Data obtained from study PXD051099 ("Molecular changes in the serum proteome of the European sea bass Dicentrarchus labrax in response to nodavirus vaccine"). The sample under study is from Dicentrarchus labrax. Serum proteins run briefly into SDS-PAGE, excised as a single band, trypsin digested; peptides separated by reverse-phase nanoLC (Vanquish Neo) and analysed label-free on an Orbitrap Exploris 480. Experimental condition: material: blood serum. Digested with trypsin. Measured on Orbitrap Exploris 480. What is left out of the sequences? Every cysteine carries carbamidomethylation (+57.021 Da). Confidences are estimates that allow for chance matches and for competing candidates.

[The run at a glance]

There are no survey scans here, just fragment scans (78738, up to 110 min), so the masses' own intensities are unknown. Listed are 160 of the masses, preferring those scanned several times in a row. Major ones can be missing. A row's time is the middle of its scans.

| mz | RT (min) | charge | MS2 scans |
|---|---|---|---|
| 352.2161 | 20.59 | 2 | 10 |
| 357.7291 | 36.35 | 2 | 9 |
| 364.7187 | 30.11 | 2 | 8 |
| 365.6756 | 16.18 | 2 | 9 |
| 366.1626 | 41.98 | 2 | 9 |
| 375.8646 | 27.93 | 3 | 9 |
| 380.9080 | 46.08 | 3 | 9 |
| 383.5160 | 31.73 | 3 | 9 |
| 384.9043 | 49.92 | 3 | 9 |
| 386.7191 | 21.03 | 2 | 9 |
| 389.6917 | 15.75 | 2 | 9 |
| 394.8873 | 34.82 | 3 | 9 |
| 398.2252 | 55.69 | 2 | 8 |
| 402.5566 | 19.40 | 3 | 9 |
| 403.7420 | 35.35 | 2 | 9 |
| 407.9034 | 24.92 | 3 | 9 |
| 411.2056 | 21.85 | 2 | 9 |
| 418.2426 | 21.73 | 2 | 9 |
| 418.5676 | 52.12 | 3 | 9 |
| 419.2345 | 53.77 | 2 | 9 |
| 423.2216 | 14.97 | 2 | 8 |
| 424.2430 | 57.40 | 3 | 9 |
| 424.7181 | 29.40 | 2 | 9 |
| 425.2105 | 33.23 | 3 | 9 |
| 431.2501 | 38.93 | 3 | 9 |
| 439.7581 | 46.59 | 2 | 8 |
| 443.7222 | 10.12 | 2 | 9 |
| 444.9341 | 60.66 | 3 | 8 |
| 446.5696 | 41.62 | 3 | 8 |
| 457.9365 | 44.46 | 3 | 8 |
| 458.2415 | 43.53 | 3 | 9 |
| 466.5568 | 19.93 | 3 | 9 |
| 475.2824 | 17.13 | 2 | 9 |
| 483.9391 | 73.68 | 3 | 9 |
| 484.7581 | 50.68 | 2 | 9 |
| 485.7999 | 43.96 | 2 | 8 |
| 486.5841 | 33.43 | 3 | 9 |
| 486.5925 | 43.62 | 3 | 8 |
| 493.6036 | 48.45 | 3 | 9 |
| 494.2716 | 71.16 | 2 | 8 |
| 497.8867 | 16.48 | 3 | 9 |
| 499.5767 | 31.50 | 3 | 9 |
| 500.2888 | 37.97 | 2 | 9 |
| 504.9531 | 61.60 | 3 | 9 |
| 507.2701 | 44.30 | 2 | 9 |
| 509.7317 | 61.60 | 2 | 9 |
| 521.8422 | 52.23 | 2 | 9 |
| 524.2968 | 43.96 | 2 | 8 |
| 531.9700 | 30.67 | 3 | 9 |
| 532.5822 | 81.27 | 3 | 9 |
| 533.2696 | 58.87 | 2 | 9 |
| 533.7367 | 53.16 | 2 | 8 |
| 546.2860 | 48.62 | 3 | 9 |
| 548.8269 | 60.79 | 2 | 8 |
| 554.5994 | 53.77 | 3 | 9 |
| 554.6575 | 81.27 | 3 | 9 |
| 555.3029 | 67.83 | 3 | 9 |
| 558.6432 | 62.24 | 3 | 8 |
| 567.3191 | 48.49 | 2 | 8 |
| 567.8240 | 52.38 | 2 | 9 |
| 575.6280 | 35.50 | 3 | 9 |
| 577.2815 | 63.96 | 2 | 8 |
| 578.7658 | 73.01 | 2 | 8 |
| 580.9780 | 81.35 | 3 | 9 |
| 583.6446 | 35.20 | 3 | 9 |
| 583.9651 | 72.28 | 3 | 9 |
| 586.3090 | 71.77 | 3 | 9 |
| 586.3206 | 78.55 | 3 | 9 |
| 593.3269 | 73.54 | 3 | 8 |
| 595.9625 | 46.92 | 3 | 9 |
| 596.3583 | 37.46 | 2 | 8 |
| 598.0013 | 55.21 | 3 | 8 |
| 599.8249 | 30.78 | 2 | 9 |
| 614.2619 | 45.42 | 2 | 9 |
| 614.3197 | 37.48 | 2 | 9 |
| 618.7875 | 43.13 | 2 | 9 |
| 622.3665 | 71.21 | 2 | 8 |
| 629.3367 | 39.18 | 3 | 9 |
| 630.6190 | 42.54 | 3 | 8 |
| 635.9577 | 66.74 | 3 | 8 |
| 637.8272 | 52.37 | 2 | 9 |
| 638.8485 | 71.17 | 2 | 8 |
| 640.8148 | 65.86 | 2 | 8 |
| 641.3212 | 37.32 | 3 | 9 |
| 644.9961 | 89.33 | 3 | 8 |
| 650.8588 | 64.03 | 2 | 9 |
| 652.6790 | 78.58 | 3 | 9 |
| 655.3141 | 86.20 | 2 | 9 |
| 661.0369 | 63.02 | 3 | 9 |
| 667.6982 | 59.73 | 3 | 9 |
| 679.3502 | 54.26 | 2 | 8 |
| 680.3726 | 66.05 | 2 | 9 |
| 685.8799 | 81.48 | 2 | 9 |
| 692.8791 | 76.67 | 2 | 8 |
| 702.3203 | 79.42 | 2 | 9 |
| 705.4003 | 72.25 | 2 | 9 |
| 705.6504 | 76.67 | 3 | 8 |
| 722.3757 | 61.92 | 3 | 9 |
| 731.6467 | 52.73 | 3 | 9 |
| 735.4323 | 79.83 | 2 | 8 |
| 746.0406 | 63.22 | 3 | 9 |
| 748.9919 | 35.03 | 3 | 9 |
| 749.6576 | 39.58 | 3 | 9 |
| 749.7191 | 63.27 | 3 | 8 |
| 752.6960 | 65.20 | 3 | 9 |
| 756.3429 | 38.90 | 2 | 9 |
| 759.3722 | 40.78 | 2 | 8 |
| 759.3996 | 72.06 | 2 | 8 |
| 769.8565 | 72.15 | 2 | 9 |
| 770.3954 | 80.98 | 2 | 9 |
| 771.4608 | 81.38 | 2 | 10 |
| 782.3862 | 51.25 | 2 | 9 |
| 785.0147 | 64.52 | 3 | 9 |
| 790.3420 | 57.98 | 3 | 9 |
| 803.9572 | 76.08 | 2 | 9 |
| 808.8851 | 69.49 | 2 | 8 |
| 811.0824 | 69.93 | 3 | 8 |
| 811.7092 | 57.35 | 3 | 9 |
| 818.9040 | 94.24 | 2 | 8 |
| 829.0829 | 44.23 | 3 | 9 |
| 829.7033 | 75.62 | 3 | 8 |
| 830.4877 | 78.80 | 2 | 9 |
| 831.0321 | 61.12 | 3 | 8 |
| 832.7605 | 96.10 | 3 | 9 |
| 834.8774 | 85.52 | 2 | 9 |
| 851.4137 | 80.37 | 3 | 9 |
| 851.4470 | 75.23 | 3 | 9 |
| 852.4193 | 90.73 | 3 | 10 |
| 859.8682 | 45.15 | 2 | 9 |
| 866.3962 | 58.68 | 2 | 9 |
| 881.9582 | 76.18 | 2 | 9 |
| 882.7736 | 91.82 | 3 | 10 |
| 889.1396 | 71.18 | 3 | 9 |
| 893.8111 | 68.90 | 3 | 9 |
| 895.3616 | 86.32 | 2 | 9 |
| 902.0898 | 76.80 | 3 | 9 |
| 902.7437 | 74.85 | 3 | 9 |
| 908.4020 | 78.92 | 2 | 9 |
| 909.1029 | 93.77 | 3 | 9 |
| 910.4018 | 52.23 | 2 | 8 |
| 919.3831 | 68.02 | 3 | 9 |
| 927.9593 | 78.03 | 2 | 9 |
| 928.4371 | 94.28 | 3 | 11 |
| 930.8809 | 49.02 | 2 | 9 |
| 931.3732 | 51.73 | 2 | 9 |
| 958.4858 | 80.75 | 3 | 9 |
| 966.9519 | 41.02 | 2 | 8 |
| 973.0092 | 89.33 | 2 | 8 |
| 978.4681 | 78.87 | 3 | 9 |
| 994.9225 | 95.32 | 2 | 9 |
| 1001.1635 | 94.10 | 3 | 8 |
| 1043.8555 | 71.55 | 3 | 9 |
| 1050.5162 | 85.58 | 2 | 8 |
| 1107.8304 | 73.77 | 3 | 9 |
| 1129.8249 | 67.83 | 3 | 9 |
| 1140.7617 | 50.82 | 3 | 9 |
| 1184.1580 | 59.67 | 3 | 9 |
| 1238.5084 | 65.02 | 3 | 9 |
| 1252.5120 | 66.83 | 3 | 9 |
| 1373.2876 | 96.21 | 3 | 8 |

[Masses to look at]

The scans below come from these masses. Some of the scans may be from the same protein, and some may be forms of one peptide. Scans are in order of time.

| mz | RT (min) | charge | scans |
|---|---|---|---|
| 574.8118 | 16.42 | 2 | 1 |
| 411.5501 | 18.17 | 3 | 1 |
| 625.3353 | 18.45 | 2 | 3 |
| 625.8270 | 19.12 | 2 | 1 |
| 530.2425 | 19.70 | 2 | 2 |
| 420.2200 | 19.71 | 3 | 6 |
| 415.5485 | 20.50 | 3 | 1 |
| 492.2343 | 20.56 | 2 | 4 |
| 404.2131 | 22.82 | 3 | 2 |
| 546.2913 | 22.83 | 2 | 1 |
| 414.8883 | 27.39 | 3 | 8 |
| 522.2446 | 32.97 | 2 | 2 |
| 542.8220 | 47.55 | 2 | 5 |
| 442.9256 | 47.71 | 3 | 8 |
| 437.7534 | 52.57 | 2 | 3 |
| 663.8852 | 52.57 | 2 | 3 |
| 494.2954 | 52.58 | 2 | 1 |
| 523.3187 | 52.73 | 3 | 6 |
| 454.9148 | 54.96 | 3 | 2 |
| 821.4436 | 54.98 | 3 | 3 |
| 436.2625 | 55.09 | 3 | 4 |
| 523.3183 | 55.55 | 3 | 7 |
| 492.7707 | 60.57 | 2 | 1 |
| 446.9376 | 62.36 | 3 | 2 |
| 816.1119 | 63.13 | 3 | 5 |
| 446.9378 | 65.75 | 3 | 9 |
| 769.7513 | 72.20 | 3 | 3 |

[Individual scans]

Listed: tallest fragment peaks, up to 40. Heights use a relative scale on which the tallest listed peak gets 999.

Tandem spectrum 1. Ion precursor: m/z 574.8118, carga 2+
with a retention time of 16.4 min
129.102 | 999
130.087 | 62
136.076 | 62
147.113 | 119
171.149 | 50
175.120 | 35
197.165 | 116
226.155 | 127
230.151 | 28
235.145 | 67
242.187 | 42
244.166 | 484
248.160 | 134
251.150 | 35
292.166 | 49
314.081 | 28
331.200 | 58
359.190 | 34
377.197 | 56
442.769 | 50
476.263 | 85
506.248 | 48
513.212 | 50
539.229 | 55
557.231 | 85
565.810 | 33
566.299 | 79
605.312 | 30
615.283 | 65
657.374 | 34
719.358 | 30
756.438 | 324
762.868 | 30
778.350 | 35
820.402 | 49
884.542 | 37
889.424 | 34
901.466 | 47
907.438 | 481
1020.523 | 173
Peak labels:
147.113 → y1 +K
248.160 → y2 +T
506.248 → y4 +EE
605.312 → y5 +V
719.358 → y6 +N
820.402 → y7 +T
907.438 → y8 +S
1020.523 → y9 +I
242.187 → b2 +KI
901.466 → b8
129.102 → y1-18
130.087 → y1-17
230.151 → y2-18
359.190 → y3-18
889.424 → y8-18
565.810 → precursor-18(2+)
566.299 → precursor-17(2+)
Call: KISTNVEETK
Probability: 99%
From: Apolipoprotein A-I (LOC127362115, A0A8P4GDQ8)

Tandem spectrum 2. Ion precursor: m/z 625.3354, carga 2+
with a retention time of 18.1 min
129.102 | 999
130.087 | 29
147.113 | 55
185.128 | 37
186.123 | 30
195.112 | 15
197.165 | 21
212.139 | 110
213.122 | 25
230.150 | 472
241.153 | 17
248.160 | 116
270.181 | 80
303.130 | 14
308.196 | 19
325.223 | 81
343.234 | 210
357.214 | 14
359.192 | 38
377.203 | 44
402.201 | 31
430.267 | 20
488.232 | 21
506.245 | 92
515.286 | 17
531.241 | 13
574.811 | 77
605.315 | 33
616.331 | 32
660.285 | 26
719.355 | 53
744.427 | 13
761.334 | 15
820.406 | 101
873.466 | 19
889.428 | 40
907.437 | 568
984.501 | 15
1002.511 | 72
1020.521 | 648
Against scan 1, the neutral mass is about 101.05 Da heavier. Recurring here: that scan's y1, y2, y4, y5, y6, y7, y8 and y9. Moved by the same mass: scan 1's b2 to 343.234 (b3 here), b8 to 1002.511 (b9 here).
Peak labels:
147.113 → y1 +K
248.160 → y2 +T
377.203 → y3 +E
506.245 → y4 +E
605.315 → y5 +V
719.355 → y6 +N
820.406 → y7 +T
907.437 → y8 +S
1020.521 → y9 +I
574.811 → y10(2+) +K
230.150 → b2 +TK
343.234 → b3 +I
430.267 → b4 +S
744.427 → b7 +TNV
873.466 → b8 +E
1002.511 → b9 +E
129.102 → y1-18
130.087 → y1-17
359.192 → y3-18
488.232 → y4-18
889.428 → y8-18
212.139 → b2-18
213.122 → b2-17
325.223 → b3-18
984.501 → b9-18
616.331 → precursor-18(2+)
303.130 → STN internal
402.201 → STNV internal
Call: TKISTNVEETK
Probability: 99%
From: Apolipoprotein A-I (LOC127362115, A0A8P4GDQ8)

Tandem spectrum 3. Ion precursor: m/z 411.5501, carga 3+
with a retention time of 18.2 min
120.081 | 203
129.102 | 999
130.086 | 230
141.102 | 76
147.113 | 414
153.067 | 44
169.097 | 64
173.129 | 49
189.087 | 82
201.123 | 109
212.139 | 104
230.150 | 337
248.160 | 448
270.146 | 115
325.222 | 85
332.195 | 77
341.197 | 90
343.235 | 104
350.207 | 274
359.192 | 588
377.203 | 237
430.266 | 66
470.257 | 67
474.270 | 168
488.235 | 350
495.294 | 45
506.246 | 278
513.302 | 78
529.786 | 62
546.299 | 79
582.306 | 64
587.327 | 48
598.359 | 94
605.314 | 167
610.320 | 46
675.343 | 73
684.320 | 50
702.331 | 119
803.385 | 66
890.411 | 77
Against scan 2, this peptide measures about 17.03 Da lighter. Recurring here: scan 2's b2, b3, b4, y1, y2, y3, y4 and y5. Shifted by that mass: scan 2's y6 to 702.331, y7 to 803.385, y8 to 890.411.
Peak labels:
147.113 → y1 +K
248.160 → y2 +T
377.203 → y3 +E
506.246 → y4 +E
605.314 → y5 +V
702.331 → y6 +N[Ammonia-loss]
803.385 → y7 +T
890.411 → y8 +S
230.150 → b2 +TK
343.235 → b3 +I
430.266 → b4 +S
129.102 → y1-18
130.086 → y1-17
359.192 → y3-18
488.235 → y4-18
684.320 → y6-18
212.139 → b2-18
325.222 → b3-18
513.302 → b5-18
610.320 → b6-18
173.129 → IS-28 internal
189.087 → ST internal
201.123 → IS internal
Call: TKISTN[Ammonia-loss]VEETK
Probability: 75%
Also possible: anything else, 25%
From: Apolipoprotein A-I (LOC127362115, A0A8P4GDQ8), if the peptide is right

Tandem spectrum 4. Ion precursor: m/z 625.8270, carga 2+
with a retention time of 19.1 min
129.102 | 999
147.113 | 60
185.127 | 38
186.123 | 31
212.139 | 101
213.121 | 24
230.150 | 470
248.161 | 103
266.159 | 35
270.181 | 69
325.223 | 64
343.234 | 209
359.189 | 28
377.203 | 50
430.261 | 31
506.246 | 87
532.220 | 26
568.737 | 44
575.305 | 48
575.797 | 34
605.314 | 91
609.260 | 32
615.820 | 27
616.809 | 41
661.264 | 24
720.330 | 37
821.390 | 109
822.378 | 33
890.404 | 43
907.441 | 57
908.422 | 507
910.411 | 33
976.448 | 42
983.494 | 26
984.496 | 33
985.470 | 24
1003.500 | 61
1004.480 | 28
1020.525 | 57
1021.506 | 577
Against scan 2, this peptide measures about 0.98 Da heavier. Shared peaks include that scan's b2, b3, y1, y2, y3, y4 and y5. Shifted by that mass, divided by the ion's charge: scan 2's b9 to 1003.500, y7 to 821.390, y8 to 908.422, y9 to 1021.506, y10(2+) to 575.305.
Peak labels:
147.113 → y1 +K
248.161 → y2 +T
377.203 → y3 +E
506.246 → y4 +E
605.314 → y5 +V
821.390 → y7 +TN[Deamidated]
908.422 → y8 +S
1021.506 → y9 +I
575.305 → y10(2+) +K
230.150 → b2 +TK
343.234 → b3 +I
266.159 → b5(2+) +ST
1003.500 → b9
129.102 → y1-18
359.189 → y3-18
890.404 → y8-18
1004.480 → y9-17
212.139 → b2-18
213.121 → b2-17
325.223 → b3-18
Call: TKISTN[Deamidated]VEETK
Probability: 98%
From: Apolipoprotein A-I (LOC127362115, A0A8P4GDQ8)

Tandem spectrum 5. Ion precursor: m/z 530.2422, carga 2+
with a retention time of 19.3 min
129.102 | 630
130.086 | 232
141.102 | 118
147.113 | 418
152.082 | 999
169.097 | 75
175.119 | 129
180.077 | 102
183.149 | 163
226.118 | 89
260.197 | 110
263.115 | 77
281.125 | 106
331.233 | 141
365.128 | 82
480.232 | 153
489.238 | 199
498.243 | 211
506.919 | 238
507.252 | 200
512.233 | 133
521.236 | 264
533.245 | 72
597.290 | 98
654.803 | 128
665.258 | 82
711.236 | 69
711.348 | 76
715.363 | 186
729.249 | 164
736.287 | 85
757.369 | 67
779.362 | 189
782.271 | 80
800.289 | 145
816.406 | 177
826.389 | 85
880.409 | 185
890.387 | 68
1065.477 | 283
Peak labels:
147.113 → y1 +K
260.197 → y2 +L
331.233 → y3 +A
779.362 → y7
880.409 → y8 +T
180.077 → b1 +[Acetyl]-H
281.125 → b2 +T
729.249 → b6
365.128 → b6(2+)
800.289 → b7 +A
129.102 → y1-18
130.086 → y1-17
715.363 → y7-64
816.406 → y8-64
263.115 → b2-18
711.236 → b6-18
736.287 → b7-64
782.271 → b7-18
152.082 → a1
498.243 → precursor-64(2+)
521.236 → precursor-18(2+)
Call: [Acetyl]-HTADM[Oxidation]DALK
Probability: 85%
Also possible: anything else, 15%
From: Apolipoprotein A-I (LOC127362115, A0A8P4GDQ8)

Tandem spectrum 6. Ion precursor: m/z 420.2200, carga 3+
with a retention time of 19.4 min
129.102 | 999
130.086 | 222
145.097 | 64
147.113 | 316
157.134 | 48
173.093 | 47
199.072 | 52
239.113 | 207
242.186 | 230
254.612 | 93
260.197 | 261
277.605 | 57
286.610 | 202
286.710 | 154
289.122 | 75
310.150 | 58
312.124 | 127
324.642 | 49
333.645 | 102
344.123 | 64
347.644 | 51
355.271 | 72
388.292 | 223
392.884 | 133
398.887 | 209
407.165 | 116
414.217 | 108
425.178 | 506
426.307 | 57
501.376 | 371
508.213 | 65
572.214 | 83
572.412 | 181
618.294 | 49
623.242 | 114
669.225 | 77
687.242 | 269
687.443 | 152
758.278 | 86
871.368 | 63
Peak labels:
147.113 → y1 +K
388.292 → y3 +K[Methyl]V
501.376 → y4 +L
572.412 → y5 +A
286.710 → y5(2+)
687.443 → y6 +D
239.113 → b2 +HT
310.150 → b3 +A
425.178 → b4 +D
572.214 → b5 +M[Oxidation]
286.610 → b5(2+)
687.242 → b6 +D
344.123 → b6(2+)
758.278 → b7 +A
871.368 → b8 +L
129.102 → y1-18
130.086 → y1-17
407.165 → b4-18
508.213 → b5-64
277.605 → b5-18(2+)
623.242 → b6-64
669.225 → b6-18
398.887 → precursor-64(3+)
414.217 → precursor-18(3+)
145.097 → TA-28 internal
173.093 → TA internal
242.186 → K[Methyl]V internal
355.271 → LK[Methyl]V internal
426.307 → ALK[Methyl]V internal
Call: HTADM[Oxidation]DALK[Methyl]VK
Probability: 30%
Also possible: anything else, 70%
From: Apolipoprotein A-I (LOC127362115, A0A8P4GDQ8), if the peptide is right

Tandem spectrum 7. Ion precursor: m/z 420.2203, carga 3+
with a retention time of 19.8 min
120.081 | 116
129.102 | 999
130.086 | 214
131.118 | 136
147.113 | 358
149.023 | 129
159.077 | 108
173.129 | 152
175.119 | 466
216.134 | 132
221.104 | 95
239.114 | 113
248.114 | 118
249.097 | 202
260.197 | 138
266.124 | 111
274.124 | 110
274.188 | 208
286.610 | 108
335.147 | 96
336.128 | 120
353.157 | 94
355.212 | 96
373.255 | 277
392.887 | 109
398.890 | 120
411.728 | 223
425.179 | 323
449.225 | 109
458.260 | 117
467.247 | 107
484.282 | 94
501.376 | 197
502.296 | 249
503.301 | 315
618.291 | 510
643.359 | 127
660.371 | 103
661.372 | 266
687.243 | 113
Peak labels:
147.113 → y1 +K
501.376 → y4 +LK[Methyl]V
239.114 → b2 +HT
425.179 → b4 +AD
286.610 → b5(2+) +M[Oxidation]
687.243 → b6 +D
129.102 → y1-18
130.086 → y1-17
221.104 → b2-18
398.890 → precursor-64(3+)
Call: HTADM[Oxidation]DALK[Methyl]VK
Probability: 65%
Also possible: anything else, 35%
From: Apolipoprotein A-I (LOC127362115, A0A8P4GDQ8), if the peptide is right

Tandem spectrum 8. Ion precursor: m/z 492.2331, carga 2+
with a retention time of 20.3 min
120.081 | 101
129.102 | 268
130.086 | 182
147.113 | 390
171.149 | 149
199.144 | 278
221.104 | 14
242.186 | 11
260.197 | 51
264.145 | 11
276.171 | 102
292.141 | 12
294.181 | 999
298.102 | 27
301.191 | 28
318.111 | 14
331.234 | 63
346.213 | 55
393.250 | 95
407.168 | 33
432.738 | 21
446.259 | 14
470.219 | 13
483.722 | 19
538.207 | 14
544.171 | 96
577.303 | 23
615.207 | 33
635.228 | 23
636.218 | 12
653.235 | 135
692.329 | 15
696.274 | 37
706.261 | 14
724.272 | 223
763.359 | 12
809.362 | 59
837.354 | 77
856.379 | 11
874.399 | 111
Against scan 5, the neutral mass is about 76.02 Da lighter. Recurring here: scan 5's y1, y2 and y3. Shifted by that mass: that scan's b6 to 653.235, b7 to 724.272.
Peak labels:
147.113 → y1 +K
260.197 → y2 +L
331.234 → y3 +A
446.259 → y4 +D
577.303 → y5 +M
692.329 → y6 +D
763.359 → y7 +A
221.104 → b2 +HT[Dehydrated]
292.141 → b3 +A
407.168 → b4 +D
538.207 → b5 +M
653.235 → b6 +D
724.272 → b7 +A
837.354 → b8 +L
129.102 → y1-18
130.086 → y1-17
242.186 → y2-18
635.228 → b6-18
706.261 → b7-18
264.145 → a3
696.274 → a7
809.362 → a8
483.722 → precursor-17(2+)
318.111 → ADM internal
Call: HT[Dehydrated]ADMDALK
Probability: 85%
Also possible: anything else, 15%
From: Apolipoprotein A-I (LOC127362115, A0A8P4GDQ8)

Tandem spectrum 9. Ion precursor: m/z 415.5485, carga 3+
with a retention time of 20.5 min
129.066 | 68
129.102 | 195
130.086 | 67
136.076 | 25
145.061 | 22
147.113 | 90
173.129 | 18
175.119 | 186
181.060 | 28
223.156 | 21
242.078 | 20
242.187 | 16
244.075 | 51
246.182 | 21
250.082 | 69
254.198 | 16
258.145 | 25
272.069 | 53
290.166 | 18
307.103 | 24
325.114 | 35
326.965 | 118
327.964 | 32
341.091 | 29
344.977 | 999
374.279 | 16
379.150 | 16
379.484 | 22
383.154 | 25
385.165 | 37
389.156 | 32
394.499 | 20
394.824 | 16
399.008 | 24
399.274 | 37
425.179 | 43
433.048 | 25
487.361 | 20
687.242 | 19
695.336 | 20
Peak labels:
147.113 → y1 +K
246.182 → y2 +V
374.279 → y3 +K
487.361 → y4 +L
425.179 → b4
687.242 → b6 +M[Oxidation]D
129.102 → y1-18
130.086 → y1-17
Call: HTADM[Oxidation]DALKVK
Probability: 90%
From: Apolipoprotein A-I (LOC127362115, A0A8P4GDQ8)

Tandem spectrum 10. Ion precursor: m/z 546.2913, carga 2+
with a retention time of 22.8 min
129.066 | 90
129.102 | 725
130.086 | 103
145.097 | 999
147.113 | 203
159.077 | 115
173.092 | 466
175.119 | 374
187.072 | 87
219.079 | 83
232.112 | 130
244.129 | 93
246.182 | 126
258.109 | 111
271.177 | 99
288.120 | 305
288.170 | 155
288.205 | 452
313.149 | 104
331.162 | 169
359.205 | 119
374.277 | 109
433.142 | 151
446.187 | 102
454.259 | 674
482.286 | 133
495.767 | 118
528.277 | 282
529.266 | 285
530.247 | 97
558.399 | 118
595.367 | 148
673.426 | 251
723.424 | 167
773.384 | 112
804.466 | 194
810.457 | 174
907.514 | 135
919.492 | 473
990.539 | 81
Relative to scan 9, the neutral mass is about 153.06 Da lighter. The peaks in common include scan 9's y1, y2 and y3.
Peak labels:
147.113 → y1 +K
246.182 → y2 +V
374.277 → y3 +K
558.399 → y5 +AL
673.426 → y6 +D
804.466 → y7 +M
919.492 → y8 +D
990.539 → y9 +A
495.767 → y9(2+)
173.092 → b2 +TA
288.120 → b3 +D
129.102 → y1-18
130.086 → y1-17
145.097 → a2
433.142 → ADMD internal
Call: TADMDALKVK
Probability: 99%
From: Apolipoprotein A-I (LOC127362115, A0A8P4GDQ8)

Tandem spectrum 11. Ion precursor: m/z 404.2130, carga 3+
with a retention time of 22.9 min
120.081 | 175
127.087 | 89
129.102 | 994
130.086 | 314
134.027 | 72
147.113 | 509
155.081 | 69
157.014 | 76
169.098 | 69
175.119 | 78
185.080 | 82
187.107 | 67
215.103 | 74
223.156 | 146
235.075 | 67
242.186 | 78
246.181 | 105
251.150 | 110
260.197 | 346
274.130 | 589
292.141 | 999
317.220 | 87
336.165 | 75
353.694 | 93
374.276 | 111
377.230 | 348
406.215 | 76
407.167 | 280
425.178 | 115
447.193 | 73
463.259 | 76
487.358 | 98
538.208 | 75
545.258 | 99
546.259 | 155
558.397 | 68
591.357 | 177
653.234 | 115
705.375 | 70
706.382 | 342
Compared with scan 8, this peptide measures about 227.17 Da heavier. Shared peaks include scan 8's b3, b4, b5, b6 and y1. Moved by the same mass: that scan's y2 to 487.358 (y4 here), y3 to 558.397 (y5 here).
Peak labels:
147.113 → y1 +K
246.181 → y2 +V
374.276 → y3 +K
487.358 → y4 +L
558.397 → y5 +A
292.141 → b3 +HT[Dehydrated]A
407.167 → b4 +D
538.208 → b5 +M
653.234 → b6 +D
129.102 → y1-18
130.086 → y1-17
274.130 → b3-18
127.087 → T[Dehydrated]A-28 internal
155.081 → T[Dehydrated]A internal
242.186 → LK internal
Call: HT[Dehydrated]ADMDALKVK
Probability: 65%
Also possible: HTADMD[Dehydrated]ALKVK, 10%; HTAD[Dehydrated]MDALKVK, 10%; anything else, 15%
From: Apolipoprotein A-I (LOC127362115, A0A8P4GDQ8)

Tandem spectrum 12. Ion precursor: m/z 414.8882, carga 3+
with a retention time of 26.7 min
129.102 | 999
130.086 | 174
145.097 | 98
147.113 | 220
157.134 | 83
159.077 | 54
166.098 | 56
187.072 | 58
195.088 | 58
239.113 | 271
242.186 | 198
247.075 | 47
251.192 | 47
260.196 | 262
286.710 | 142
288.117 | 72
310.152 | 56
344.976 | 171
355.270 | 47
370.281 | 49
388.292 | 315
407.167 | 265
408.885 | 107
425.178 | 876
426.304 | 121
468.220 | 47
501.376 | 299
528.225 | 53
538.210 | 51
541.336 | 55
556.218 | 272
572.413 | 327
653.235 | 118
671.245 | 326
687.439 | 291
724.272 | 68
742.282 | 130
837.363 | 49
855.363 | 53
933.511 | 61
Peak labels:
147.113 → y1 +K
388.292 → y3 +K[Methyl]V
501.376 → y4 +L
251.192 → y4(2+)
572.413 → y5 +A
286.710 → y5(2+)
687.439 → y6 +D
933.511 → y8 +DM
239.113 → b2 +HT
310.152 → b3 +A
425.178 → b4 +D
556.218 → b5 +M
671.245 → b6 +D
742.282 → b7 +A
855.363 → b8 +L
129.102 → y1-18
130.086 → y1-17
370.281 → y3-18
407.167 → b4-18
538.210 → b5-18
653.235 → b6-18
724.272 → b7-18
837.363 → b8-18
528.225 → a5
408.885 → precursor-18(3+)
159.077 → AD-28 internal
187.072 → AD internal
242.186 → K[Methyl]V internal
247.075 → DM internal
288.117 → TAD internal
355.270 → LK[Methyl]V internal
426.304 → ALK[Methyl]V internal
Call: HTADMDALK[Methyl]VK
Probability: 35%
Also possible: anything else, 65%
From: Apolipoprotein A-I (LOC127362115, A0A8P4GDQ8), if the peptide is right

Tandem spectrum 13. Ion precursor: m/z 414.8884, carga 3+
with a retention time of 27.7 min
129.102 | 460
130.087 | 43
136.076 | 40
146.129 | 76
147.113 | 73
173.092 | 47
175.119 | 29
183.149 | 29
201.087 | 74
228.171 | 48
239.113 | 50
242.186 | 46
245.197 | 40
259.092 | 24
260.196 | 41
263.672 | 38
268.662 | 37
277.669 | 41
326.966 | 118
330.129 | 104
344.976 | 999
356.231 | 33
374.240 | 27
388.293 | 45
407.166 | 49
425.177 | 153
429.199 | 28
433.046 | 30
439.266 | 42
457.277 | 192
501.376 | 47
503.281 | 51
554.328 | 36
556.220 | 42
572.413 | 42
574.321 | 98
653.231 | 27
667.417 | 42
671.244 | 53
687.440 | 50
Peak labels:
147.113 → y1 +K
388.293 → y3 +K[Methyl]V
501.376 → y4 +L
572.413 → y5 +A
687.440 → y6 +D
239.113 → b2 +HT
425.177 → b4 +AD
556.220 → b5 +M
671.244 → b6 +D
129.102 → y1-18
130.087 → y1-17
228.171 → y2-18
407.166 → b4-18
653.231 → b6-18
Call: HTADMDALK[Methyl]VK
Probability: 65%
Also possible: anything else, 35%
From: Apolipoprotein A-I (LOC127362115, A0A8P4GDQ8), if the peptide is right

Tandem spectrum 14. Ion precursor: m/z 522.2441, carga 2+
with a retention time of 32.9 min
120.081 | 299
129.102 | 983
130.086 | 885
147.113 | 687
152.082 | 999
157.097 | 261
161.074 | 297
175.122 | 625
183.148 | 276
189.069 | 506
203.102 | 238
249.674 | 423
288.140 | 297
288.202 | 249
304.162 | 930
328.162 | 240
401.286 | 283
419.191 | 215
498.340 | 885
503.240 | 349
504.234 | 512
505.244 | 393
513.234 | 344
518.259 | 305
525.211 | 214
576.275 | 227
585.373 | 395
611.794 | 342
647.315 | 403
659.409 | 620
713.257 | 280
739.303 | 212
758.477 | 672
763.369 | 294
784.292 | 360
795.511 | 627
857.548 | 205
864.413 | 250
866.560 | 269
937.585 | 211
Compared with scan 5, this peptide measures about 16.00 Da lighter. The peaks in common include scan 5's y1. Shifted by that mass: scan 5's b6 to 713.257, b7 to 784.292, y7 to 763.369, y8 to 864.413.
Peak labels:
147.113 → y1 +K
763.369 → y7
864.413 → y8 +T
713.257 → b6
784.292 → b7 +A
129.102 → y1-18
130.086 → y1-17
152.082 → a1
Call: [Acetyl]-HTADMDALK
Probability: 85%
Also possible: anything else, 15%
From: Apolipoprotein A-I (LOC127362115, A0A8P4GDQ8)

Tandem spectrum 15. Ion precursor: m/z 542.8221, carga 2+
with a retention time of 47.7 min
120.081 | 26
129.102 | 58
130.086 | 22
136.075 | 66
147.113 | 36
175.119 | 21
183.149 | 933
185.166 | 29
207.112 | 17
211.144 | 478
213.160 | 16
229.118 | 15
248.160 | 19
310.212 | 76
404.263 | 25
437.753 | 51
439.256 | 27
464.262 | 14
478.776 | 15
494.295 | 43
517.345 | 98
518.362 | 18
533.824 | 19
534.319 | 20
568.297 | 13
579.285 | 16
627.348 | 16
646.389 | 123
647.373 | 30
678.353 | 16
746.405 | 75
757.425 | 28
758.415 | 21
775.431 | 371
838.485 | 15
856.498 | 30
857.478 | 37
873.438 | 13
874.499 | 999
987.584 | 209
Peak labels:
147.113 → y1 +K
248.160 → y2 +T
404.263 → y3 +R
517.345 → y4 +L
646.389 → y5 +E
775.431 → y6 +E
874.499 → y7 +V
437.753 → y7(2+)
987.584 → y8 +I
494.295 → y8(2+)
211.144 → b2 +PI
310.212 → b3 +V
439.256 → b4 +E
568.297 → b5 +E
129.102 → y1-18
130.086 → y1-17
757.425 → y6-18
857.478 → y7-17
183.149 → a2
185.166 → IV-28 internal
213.160 → IV internal
229.118 → VE internal
Call: PIVEELRTK
Probability: 99%
From: Apolipoprotein A-I (LOC127362115, A0A8P4GDQ8)

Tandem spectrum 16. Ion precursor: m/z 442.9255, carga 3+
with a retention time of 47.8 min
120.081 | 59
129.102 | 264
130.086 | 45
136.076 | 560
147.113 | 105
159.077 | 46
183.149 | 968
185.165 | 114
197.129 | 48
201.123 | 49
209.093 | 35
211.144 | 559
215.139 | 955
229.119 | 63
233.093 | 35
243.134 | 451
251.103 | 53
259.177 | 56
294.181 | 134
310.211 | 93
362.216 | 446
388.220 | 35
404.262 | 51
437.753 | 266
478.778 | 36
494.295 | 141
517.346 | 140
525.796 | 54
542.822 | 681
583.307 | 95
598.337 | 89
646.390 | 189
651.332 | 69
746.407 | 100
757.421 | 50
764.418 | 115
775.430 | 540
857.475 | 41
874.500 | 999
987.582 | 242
Relative to scan 15, this peptide measures about 242.13 Da heavier. Shared peaks include that scan's y3, y4, y5, y6, y7, y7(2+), y8 and y8(2+).
Peak labels:
147.113 → y1 +K
404.262 → y3 +RT
517.346 → y4 +L
259.177 → y4(2+)
646.390 → y5 +E
775.430 → y6 +E
388.220 → y6(2+)
874.500 → y7 +V
437.753 → y7(2+)
987.582 → y8 +I
494.295 → y8(2+)
542.822 → y9(2+) +P
362.216 → y9(3+)
243.134 → b2 +LE
129.102 → y1-18
130.086 → y1-17
757.421 → y6-18
857.475 → y7-17
598.337 → y10-18(2+)
215.139 → a2
183.149 → PI-28 internal
201.123 → VE-28 internal
211.144 → PI internal
229.119 → VE internal
310.211 → PIV internal
Call: LEPIVEELRTK
Probability: 99%
From: Apolipoprotein A-I (LOC127362115, A0A8P4GDQ8)

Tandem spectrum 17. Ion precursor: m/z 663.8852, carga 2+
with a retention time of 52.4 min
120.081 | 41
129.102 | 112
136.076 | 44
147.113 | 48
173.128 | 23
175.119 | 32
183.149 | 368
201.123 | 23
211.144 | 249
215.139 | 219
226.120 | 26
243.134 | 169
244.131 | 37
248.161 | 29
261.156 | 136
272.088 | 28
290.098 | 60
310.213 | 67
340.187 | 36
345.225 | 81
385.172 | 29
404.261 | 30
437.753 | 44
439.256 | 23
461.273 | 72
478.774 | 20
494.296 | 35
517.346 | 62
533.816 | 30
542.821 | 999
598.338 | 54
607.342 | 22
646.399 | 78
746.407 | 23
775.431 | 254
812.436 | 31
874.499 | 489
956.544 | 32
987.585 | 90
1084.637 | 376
The same neutral mass as scan 16, at another charge, but 5 min later. The peaks in common include scan 16's y3, y4, y6, y7, y7(2+), y8, y8(2+) and y9(2+).
Peak labels:
147.113 → y1 +K
248.161 → y2 +T
404.261 → y3 +R
517.346 → y4 +L
775.431 → y6 +EE
874.499 → y7 +V
437.753 → y7(2+)
987.585 → y8 +I
494.296 → y8(2+)
1084.637 → y9 +P
542.821 → y9(2+)
607.342 → y10(2+) +E
243.134 → b2 +LE
340.187 → b3 +P
129.102 → y1-18
533.816 → y9-18(2+)
598.338 → y10-18(2+)
215.139 → a2
183.149 → PI-28 internal
211.144 → PI internal
310.213 → PIV internal
439.256 → EPIV internal
Call: LEPIVEELRTK
Probability: 99%
From: Apolipoprotein A-I (LOC127362115, A0A8P4GDQ8)

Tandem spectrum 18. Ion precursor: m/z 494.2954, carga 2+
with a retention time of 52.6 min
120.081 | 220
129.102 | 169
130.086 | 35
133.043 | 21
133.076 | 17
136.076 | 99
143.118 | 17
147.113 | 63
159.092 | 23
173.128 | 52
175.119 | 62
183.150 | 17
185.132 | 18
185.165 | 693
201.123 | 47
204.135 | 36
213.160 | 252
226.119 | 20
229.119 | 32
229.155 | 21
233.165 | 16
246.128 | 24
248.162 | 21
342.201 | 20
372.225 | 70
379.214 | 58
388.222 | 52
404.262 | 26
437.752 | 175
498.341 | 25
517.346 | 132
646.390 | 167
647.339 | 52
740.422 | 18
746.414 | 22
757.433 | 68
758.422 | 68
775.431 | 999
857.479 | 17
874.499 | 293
Compared with scan 15, this peptide measures about 97.05 Da lighter. The peaks in common include that scan's y1, y2, y3, y4, y5, y6, y7 and y7(2+). Shifted by that mass: scan 15's b3 to 213.160 (b2 here), b4 to 342.201 (b3 here).
Peak labels:
147.113 → y1 +K
248.162 → y2 +T
404.262 → y3 +R
517.346 → y4 +L
646.390 → y5 +E
775.431 → y6 +E
388.222 → y6(2+)
874.499 → y7 +V
437.752 → y7(2+)
213.160 → b2 +IV
342.201 → b3 +E
740.422 → b6 +ELR
129.102 → y1-18
130.086 → y1-17
379.214 → y6-18(2+)
857.479 → y7-17
185.165 → a2
201.123 → VE-28 internal
229.119 → VE internal
Call: IVEELRTK
Probability: 99%
From: Apolipoprotein A-I (LOC127362115, A0A8P4GDQ8)

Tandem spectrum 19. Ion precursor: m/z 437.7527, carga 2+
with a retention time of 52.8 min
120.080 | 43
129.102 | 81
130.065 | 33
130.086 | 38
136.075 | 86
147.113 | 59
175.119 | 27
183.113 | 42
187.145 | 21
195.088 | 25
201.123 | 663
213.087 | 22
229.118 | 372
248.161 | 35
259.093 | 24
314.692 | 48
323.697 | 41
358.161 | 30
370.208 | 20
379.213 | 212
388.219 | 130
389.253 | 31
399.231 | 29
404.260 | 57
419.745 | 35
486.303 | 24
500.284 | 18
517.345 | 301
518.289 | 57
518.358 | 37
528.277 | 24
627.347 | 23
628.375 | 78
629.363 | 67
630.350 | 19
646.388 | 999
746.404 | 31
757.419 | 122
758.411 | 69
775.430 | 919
Compared with scan 18, this peptide measures about 113.09 Da lighter. The peaks in common include that scan's y1, y2, y3, y4, y5, y6 and y6(2+). Shifted by that mass: scan 18's b3 to 229.118 (b2 here), b6 to 627.347 (b5 here).
Peak labels:
147.113 → y1 +K
248.161 → y2 +T
404.260 → y3 +R
517.345 → y4 +L
646.388 → y5 +E
323.697 → y5(2+)
775.430 → y6 +E
388.219 → y6(2+)
229.118 → b2 +VE
358.161 → b3 +E
627.347 → b5 +LR
129.102 → y1-18
130.086 → y1-17
628.375 → y5-18
629.363 → y5-17
314.692 → y5-18(2+)
757.419 → y6-18
758.411 → y6-17
379.213 → y6-18(2+)
201.123 → a2
259.093 → EE internal
500.284 → ELRT internal
528.277 → EELR internal
Call: VEELRTK
Probability: 99%
From: Apolipoprotein A-I (LOC127362115, A0A8P4GDQ8)

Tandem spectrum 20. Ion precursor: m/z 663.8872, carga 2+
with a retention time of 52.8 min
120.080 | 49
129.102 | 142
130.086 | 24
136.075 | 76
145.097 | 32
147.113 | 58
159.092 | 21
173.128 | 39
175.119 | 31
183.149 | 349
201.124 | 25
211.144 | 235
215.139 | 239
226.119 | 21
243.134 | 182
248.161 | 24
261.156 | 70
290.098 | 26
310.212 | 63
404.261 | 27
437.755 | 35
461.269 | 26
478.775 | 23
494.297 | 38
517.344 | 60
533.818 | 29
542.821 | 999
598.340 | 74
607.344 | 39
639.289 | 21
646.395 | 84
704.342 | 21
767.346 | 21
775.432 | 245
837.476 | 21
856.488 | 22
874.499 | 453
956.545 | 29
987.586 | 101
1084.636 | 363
Same precursor as scan 17 and at about the same time. Shared peaks include scan 17's y6, y7, y7(2+), y8, y8(2+), y9, y9(2+) and y10(2+).
Peak labels:
147.113 → y1 +K
248.161 → y2 +T
404.261 → y3 +R
517.344 → y4 +L
646.395 → y5 +E
775.432 → y6 +E
874.499 → y7 +V
437.755 → y7(2+)
987.586 → y8 +I
494.297 → y8(2+)
1084.636 → y9 +P
542.821 → y9(2+)
607.344 → y10(2+) +E
243.134 → b2 +LE
129.102 → y1-18
130.086 → y1-17
856.488 → y7-18
533.818 → y9-18(2+)
598.340 → y10-18(2+)
215.139 → a2
183.149 → PI-28 internal
211.144 → PI internal
310.212 → PIV internal
Call: LEPIVEELRTK
Probability: 99%
From: Apolipoprotein A-I (LOC127362115, A0A8P4GDQ8)

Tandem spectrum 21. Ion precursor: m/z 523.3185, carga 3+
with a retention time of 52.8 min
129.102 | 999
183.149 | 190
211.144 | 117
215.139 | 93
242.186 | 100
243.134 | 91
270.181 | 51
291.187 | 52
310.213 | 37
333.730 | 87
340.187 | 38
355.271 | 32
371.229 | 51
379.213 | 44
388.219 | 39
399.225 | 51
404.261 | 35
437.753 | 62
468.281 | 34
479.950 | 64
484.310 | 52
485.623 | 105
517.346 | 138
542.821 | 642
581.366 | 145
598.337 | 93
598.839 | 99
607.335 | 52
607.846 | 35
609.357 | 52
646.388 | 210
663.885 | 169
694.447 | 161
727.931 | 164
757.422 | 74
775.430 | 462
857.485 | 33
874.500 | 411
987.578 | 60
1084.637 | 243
Relative to scan 20, this peptide measures about 241.17 Da heavier. The peaks in common include that scan's y4, y5, y6, y7, y7(2+), y8, y9 and y9(2+). Shifted by that mass: scan 20's b2 to 484.310 (b4 here).
Peak labels:
404.261 → y3 +RTK
517.346 → y4 +L
646.388 → y5 +E
775.430 → y6 +E
388.219 → y6(2+)
874.500 → y7 +V
437.753 → y7(2+)
987.578 → y8 +I
1084.637 → y9 +P
542.821 → y9(2+)
663.885 → y11(2+) +LE
242.186 → b2 +VK[Methyl]
355.271 → b3 +L
484.310 → b4 +E
581.366 → b5 +P
291.187 → b5(2+)
694.447 → b6 +I
129.102 → y1-18
757.422 → y6-18
379.213 → y6-18(2+)
598.337 → y10-18(2+)
183.149 → PI-28 internal
211.144 → PI internal
215.139 → LE-28 internal
243.134 → LE internal
310.213 → PIV internal
340.187 → LEP internal
598.839 → y10-18(2+) 13C
Call: VK[Methyl]LEPIVEELRTK
Probability: 65%
Also possible: anything else, 35%
From: Apolipoprotein A-I (LOC127362115, A0A8P4GDQ8), if the peptide is right

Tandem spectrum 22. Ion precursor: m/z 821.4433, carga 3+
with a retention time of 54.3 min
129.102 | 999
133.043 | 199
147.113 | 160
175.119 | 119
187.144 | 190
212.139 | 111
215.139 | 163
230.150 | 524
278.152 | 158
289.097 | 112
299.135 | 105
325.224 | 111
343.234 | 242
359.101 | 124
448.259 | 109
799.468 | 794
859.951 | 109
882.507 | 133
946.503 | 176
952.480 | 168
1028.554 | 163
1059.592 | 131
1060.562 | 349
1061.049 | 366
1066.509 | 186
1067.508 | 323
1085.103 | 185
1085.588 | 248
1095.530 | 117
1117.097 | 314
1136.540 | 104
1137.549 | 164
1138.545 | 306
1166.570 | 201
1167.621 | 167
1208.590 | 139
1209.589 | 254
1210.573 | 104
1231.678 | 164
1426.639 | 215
Peak labels:
175.119 → y1 +R
799.468 → y7
946.503 → y8 +M[Oxidation]
1059.592 → y9 +L
1231.678 → y11 +TA
859.951 → y15(2+)
1060.562 → y19(2+)
1117.097 → y20(2+) +I
230.150 → b2 +TK
343.234 → b3 +I
882.507 → y8-64
1028.554 → y19-64(2+)
212.139 → b2-18
325.224 → b3-18
Call: TKISTNVEETKTALM[Oxidation]PIVESVR
Probability: 90%
From: Apolipoprotein A-I (LOC127362115, A0A8P4GDQ8)

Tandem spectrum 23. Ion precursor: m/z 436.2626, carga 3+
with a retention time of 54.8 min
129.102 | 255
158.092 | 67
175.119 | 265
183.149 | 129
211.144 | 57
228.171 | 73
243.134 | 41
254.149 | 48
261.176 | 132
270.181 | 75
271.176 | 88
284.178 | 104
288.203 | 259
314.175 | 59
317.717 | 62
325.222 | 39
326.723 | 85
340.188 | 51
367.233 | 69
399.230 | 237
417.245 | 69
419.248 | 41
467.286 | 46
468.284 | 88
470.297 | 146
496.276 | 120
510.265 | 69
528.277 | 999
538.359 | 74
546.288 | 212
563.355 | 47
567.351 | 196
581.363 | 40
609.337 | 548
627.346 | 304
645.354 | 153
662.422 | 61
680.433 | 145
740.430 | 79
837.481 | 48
Peak labels: no ion series assigned
Call: unknown

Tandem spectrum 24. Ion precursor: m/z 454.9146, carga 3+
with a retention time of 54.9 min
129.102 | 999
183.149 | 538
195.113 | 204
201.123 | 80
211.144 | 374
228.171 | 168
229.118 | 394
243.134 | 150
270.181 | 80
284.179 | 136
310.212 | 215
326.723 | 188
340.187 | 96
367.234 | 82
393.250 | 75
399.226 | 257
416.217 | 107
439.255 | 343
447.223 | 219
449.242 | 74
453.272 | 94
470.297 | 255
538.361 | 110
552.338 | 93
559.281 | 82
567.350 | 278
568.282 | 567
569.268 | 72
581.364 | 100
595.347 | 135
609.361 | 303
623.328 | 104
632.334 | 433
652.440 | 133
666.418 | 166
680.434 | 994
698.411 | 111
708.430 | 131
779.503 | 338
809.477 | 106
Peak labels:
447.223 → y7(2+)
568.282 → y9(2+) +LE
632.334 → y10(2+) +K
228.171 → b2 +VK
470.297 → b4 +LE
567.350 → b5 +P
284.179 → b5(2+)
680.434 → b6 +I
779.503 → b7 +V
559.281 → y9-18(2+)
623.328 → y10-18(2+)
211.144 → b2-17
453.272 → b4-17
652.440 → a6
449.242 → precursor-17(3+)
243.134 → LE internal
310.212 → PIV internal
340.187 → LEP internal
439.255 → EPIV internal
Call: VKLEPIVEELR + a calcium ion in place of two protons (+37.947 Da) (site open)
Probability: 90%
From: Apolipoprotein A-I (LOC127362115, A0A8P4GDQ8)

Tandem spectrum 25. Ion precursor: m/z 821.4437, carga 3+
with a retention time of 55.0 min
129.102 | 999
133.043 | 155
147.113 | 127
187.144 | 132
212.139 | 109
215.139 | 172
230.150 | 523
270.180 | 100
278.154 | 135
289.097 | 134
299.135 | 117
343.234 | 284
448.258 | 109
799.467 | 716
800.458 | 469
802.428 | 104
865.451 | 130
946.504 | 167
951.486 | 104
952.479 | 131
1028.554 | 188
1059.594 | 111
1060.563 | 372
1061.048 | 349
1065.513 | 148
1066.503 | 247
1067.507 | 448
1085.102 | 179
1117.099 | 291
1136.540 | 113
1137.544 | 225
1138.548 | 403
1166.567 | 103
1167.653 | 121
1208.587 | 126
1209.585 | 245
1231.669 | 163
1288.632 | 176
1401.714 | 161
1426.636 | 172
The same precursor as scan 22. Recurring here: scan 22's b2, b3, y7, y8, y9, y19(2+) and y20(2+).
Peak labels:
799.467 → y7
946.504 → y8 +M[Oxidation]
1059.594 → y9 +L
1060.563 → y19(2+)
1117.099 → y20(2+) +I
230.150 → b2 +TK
343.234 → b3 +I
1231.669 → b11
1028.554 → y19-64(2+)
1085.102 → y20-64(2+)
212.139 → b2-18
Call: TKISTNVEETKTALM[Oxidation]PIVESVR
Probability: 90%
From: Apolipoprotein A-I (LOC127362115, A0A8P4GDQ8)

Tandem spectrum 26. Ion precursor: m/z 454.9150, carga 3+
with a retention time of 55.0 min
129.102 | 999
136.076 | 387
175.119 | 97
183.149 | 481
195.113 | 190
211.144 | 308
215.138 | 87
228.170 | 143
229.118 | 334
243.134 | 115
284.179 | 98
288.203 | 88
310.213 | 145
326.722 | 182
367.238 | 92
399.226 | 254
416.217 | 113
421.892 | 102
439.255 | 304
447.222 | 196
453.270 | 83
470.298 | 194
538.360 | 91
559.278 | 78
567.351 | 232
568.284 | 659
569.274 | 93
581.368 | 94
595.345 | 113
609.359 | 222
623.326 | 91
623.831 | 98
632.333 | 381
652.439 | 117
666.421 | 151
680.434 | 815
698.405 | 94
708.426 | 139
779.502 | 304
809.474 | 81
Same precursor as scan 24 and at about the same time. The peaks in common include that scan's b4, b5, b5(2+), b6, b7, y7(2+), y9(2+) and y10(2+).
Peak labels:
175.119 → y1 +R
288.203 → y2 +L
447.222 → y7(2+)
568.284 → y9(2+) +LE
632.333 → y10(2+) +K
421.892 → y10(3+)
228.170 → b2 +VK
470.298 → b4 +LE
567.351 → b5 +P
284.179 → b5(2+)
680.434 → b6 +I
779.502 → b7 +V
559.278 → y9-18(2+)
623.326 → y10-18(2+)
211.144 → b2-17
453.270 → b4-17
652.439 → a6
215.138 → LE-28 internal
243.134 → LE internal
310.213 → PIV internal
439.255 → EPIV internal
623.831 → y10-18(2+) 13C
Call: VKLEPIVEELR, carrying a calcium ion in place of two protons (+37.947 Da) at an undetermined site
Probability: 90%
From: Apolipoprotein A-I (LOC127362115, A0A8P4GDQ8)

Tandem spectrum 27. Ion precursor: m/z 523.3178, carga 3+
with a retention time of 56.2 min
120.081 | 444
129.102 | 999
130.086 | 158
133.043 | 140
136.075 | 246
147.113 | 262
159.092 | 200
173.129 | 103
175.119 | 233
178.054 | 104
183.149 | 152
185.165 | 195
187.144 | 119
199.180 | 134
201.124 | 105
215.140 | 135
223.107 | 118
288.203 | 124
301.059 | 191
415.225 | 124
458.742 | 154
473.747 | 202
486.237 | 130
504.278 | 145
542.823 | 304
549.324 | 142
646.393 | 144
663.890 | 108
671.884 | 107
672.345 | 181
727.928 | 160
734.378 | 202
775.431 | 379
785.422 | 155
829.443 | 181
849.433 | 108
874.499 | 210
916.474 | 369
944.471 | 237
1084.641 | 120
Relative to scan 20, this peptide measures about 241.17 Da heavier. Recurring here: that scan's y1, y5, y6, y7, y9 and y9(2+).
Peak labels:
147.113 → y1 +K
646.393 → y5
775.431 → y6 +E
874.499 → y7 +V
1084.641 → y9 +PI
542.823 → y9(2+)
663.890 → y11(2+) +LE
129.102 → y1-18
130.086 → y1-17
Call: VK[Methyl]LEPIVEELRTK
Probability: 80%
Also possible: anything else, 20%
From: Apolipoprotein A-I (LOC127362115, A0A8P4GDQ8), if the peptide is right

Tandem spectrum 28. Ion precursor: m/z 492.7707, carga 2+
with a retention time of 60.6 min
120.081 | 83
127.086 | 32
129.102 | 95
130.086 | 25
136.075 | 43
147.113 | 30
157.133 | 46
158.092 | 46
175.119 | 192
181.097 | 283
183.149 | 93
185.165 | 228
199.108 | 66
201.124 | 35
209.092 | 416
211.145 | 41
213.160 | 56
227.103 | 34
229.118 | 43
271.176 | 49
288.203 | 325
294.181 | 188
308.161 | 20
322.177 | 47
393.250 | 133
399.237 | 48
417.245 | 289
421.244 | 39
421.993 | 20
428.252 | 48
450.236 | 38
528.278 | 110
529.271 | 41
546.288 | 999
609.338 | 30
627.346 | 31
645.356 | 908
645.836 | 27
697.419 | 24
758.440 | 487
Peak labels:
175.119 → y1 +R
288.203 → y2 +L
417.245 → y3 +E
546.288 → y4 +E
645.356 → y5 +V
758.440 → y6 +I
428.252 → y7(2+) +P
227.103 → b2 +EP
158.092 → y1-17
271.176 → y2-17
399.237 → y3-18
528.278 → y4-18
627.346 → y5-18
209.092 → b2-18
322.177 → b3-18
421.244 → b4-18
199.108 → a2
183.149 → PI-28 internal
185.165 → IV-28 internal
201.124 → VE-28 internal
211.145 → PI internal
213.160 → IV internal
229.118 → VE internal
Call: EPIVEELR
Probability: 99%
From: Apolipoprotein A-I (LOC127362115, A0A8P4GDQ8)

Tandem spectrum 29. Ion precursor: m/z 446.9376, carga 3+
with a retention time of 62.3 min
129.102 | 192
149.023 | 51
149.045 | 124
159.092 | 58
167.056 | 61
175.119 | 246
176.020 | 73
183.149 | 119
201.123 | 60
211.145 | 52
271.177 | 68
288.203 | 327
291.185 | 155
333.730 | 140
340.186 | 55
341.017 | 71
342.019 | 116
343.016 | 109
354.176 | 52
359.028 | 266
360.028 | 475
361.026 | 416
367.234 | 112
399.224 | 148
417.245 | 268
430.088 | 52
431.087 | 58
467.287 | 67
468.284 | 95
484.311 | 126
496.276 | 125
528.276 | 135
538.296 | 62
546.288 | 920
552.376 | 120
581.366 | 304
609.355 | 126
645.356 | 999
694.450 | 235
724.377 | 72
Relative to scan 28, this peptide measures about 354.26 Da heavier. Recurring here: that scan's y1, y2, y3, y4 and y5. Moved by the same mass: that scan's b2 to 581.366 (b5 here).
Peak labels:
175.119 → y1 +R
288.203 → y2 +L
417.245 → y3 +E
546.288 → y4 +E
645.356 → y5 +V
484.311 → b4
581.366 → b5 +P
291.185 → b5(2+)
694.450 → b6 +I
271.177 → y2-17
528.276 → y4-18
211.145 → b2-17
467.287 → b4-17
Call: VKLE[Methyl]PIVEELR
Probability: 65%
Also possible: VK[Methyl]LEPIVEELR, 20%; anything else, 15%
From: Apolipoprotein A-I (LOC127362115, A0A8P4GDQ8)

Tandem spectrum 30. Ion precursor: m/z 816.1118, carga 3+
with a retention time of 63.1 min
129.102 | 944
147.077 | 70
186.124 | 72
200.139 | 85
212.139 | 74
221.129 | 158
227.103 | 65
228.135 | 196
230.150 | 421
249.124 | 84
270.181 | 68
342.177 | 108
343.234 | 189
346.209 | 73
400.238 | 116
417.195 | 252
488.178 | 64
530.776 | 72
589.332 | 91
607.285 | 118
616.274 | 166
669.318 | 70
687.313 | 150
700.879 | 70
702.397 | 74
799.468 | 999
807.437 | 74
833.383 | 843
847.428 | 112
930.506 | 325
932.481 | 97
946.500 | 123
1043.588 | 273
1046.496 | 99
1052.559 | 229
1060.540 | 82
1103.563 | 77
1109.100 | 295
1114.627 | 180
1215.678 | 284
Relative to scan 22, the neutral mass is about 15.99 Da lighter. The peaks in common include that scan's b2, b3 and y7. Moved by the same mass, divided by the ion's charge: scan 22's y8 to 930.506, y9 to 1043.588, y11 to 1215.678, y19(2+) to 1052.559, y20(2+) to 1109.100.
Peak labels:
589.332 → y5
799.468 → y7 +PI
400.238 → y7(2+)
930.506 → y8 +M
1043.588 → y9 +L
1114.627 → y10 +A
1215.678 → y11 +T
1052.559 → y19(2+)
1109.100 → y20(2+) +I
230.150 → b2 +TK
343.234 → b3 +I
1103.563 → b10
212.139 → b2-18
Call: TKISTNVEETKTALMPIVESVR
Probability: 90%
From: Apolipoprotein A-I (LOC127362115, A0A8P4GDQ8)

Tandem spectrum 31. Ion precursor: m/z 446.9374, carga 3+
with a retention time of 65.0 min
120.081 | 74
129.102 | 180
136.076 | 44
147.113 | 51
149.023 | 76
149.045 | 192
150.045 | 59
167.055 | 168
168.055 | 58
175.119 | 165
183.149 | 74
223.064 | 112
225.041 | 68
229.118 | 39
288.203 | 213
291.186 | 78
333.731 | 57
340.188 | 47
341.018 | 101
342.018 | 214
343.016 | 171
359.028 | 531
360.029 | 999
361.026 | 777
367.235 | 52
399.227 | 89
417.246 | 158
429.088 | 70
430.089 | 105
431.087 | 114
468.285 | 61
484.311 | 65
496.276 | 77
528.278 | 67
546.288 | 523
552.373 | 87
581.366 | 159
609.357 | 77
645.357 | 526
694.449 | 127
Against scan 28, this peptide measures about 354.26 Da heavier. The peaks in common include scan 28's y1, y2, y3, y4 and y5. Moved by the same mass: scan 28's b2 to 581.366 (b5 here).
Peak labels:
175.119 → y1 +R
288.203 → y2 +L
417.246 → y3 +E
546.288 → y4 +E
645.357 → y5 +V
484.311 → b4
581.366 → b5 +P
291.186 → b5(2+)
694.449 → b6 +I
528.278 → y4-18
340.188 → LEP internal
Call: VK[Methyl]LEPIVEELR
Probability: 55%
Also possible: VKLE[Methyl]PIVEELR, 35%; anything else, 10%
From: Apolipoprotein A-I (LOC127362115, A0A8P4GDQ8)

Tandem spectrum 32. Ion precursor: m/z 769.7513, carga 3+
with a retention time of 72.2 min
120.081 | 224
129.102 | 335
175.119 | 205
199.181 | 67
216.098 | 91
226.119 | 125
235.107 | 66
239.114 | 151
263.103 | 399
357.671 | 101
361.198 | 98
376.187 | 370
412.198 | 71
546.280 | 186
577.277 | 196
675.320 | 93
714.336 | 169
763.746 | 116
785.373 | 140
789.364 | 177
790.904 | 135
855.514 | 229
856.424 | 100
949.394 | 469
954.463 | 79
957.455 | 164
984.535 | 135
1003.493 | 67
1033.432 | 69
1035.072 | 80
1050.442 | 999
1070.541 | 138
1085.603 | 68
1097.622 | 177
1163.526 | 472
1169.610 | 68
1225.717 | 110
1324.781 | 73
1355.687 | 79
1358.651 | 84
Peak labels:
175.119 → y1 +R
984.535 → y8
1097.622 → y9 +L
1225.717 → y10 +K
1324.781 → y11 +V
1035.072 → y18(2+)
1085.603 → y19(2+) +T
239.114 → b2 +HT
763.746 → precursor-18(3+)
Call: HTADMDALKVKLEPIVEELR
Probability: 90%
From: Apolipoprotein A-I (LOC127362115, A0A8P4GDQ8)
Probable co-eluting peptide: FDILTCNEGQWR (2+), giving b2 263.103, y2 361.198, b3 376.187, y4 546.280, y5 675.320, y6 789.364, y7 949.394, y8 1050.442, y9 1163.526

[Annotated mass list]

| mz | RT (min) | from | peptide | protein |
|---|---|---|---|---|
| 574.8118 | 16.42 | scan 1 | KISTNVEETK | Apolipoprotein A-I (A0A8P4GDQ8) |
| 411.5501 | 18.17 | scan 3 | TKISTN[Ammonia-loss]VEETK (uncertain) | Apolipoprotein A-I (A0A8P4GDQ8), if the peptide is right |
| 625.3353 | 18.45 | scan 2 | TKISTNVEETK | Apolipoprotein A-I (A0A8P4GDQ8) |
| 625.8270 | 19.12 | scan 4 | TKISTN[Deamidated]VEETK | Apolipoprotein A-I (A0A8P4GDQ8) |
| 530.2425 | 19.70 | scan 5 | [Acetyl]-HTADM[Oxidation]DALK | Apolipoprotein A-I (A0A8P4GDQ8) |
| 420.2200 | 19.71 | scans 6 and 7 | HTADM[Oxidation]DALK[Methyl]VK (uncertain) | Apolipoprotein A-I (A0A8P4GDQ8), if the peptide is right |
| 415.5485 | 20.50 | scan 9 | HTADM[Oxidation]DALKVK | Apolipoprotein A-I (A0A8P4GDQ8) |
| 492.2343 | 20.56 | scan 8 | HT[Dehydrated]ADMDALK | Apolipoprotein A-I (A0A8P4GDQ8) |
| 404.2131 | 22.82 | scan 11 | HT[Dehydrated]ADMDALKVK (site uncertain) | Apolipoprotein A-I (A0A8P4GDQ8) |
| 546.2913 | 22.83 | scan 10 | TADMDALKVK | Apolipoprotein A-I (A0A8P4GDQ8) |
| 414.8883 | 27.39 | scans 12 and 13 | HTADMDALK[Methyl]VK (uncertain) | Apolipoprotein A-I (A0A8P4GDQ8), if the peptide is right |
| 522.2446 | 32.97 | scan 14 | [Acetyl]-HTADMDALK | Apolipoprotein A-I (A0A8P4GDQ8) |
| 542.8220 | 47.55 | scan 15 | PIVEELRTK | Apolipoprotein A-I (A0A8P4GDQ8) |
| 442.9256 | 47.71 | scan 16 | LEPIVEELRTK | Apolipoprotein A-I (A0A8P4GDQ8) |
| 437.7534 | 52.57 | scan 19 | VEELRTK | Apolipoprotein A-I (A0A8P4GDQ8) |
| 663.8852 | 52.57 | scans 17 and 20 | LEPIVEELRTK | Apolipoprotein A-I (A0A8P4GDQ8) |
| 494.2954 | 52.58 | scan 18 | IVEELRTK | Apolipoprotein A-I (A0A8P4GDQ8) |
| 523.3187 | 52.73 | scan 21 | VK[Methyl]LEPIVEELRTK (uncertain) | Apolipoprotein A-I (A0A8P4GDQ8), if the peptide is right |
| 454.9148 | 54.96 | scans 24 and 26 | VKLEPIVEELR, carrying a calcium ion in place of two protons (+37.947 Da) at an undetermined site | Apolipoprotein A-I (A0A8P4GDQ8) |
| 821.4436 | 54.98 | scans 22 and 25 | TKISTNVEETKTALM[Oxidation]PIVESVR | Apolipoprotein A-I (A0A8P4GDQ8) |
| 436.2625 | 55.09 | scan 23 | unlabelled | - |
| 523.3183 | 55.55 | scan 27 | VK[Methyl]LEPIVEELRTK (uncertain) | Apolipoprotein A-I (A0A8P4GDQ8), if the peptide is right |
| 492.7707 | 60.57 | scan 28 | EPIVEELR | Apolipoprotein A-I (A0A8P4GDQ8) |
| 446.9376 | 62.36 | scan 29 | VKLE[Methyl]PIVEELR (site uncertain) | Apolipoprotein A-I (A0A8P4GDQ8) |
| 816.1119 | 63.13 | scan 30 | TKISTNVEETKTALMPIVESVR | Apolipoprotein A-I (A0A8P4GDQ8) |
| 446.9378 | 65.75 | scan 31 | VK[Methyl]LEPIVEELR (site uncertain) | Apolipoprotein A-I (A0A8P4GDQ8) |
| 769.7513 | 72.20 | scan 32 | HTADMDALKVKLEPIVEELR | Apolipoprotein A-I (A0A8P4GDQ8) |

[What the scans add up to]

- Scans 1, 2, 4, 5, 8, 9, 10, 11, 14, 15, 16, 17, 18, 19, 20, 22, 24, 25, 26, 28, 29, 30, 31 and 32: 13 peptides of Apolipoprotein A-I (LOC127362115, A0A8P4GDQ8). These scans cover residues 150-191 of its 263 residues. Scans 3, 6, 7, 12, 13, 21 and 27 may belong here too.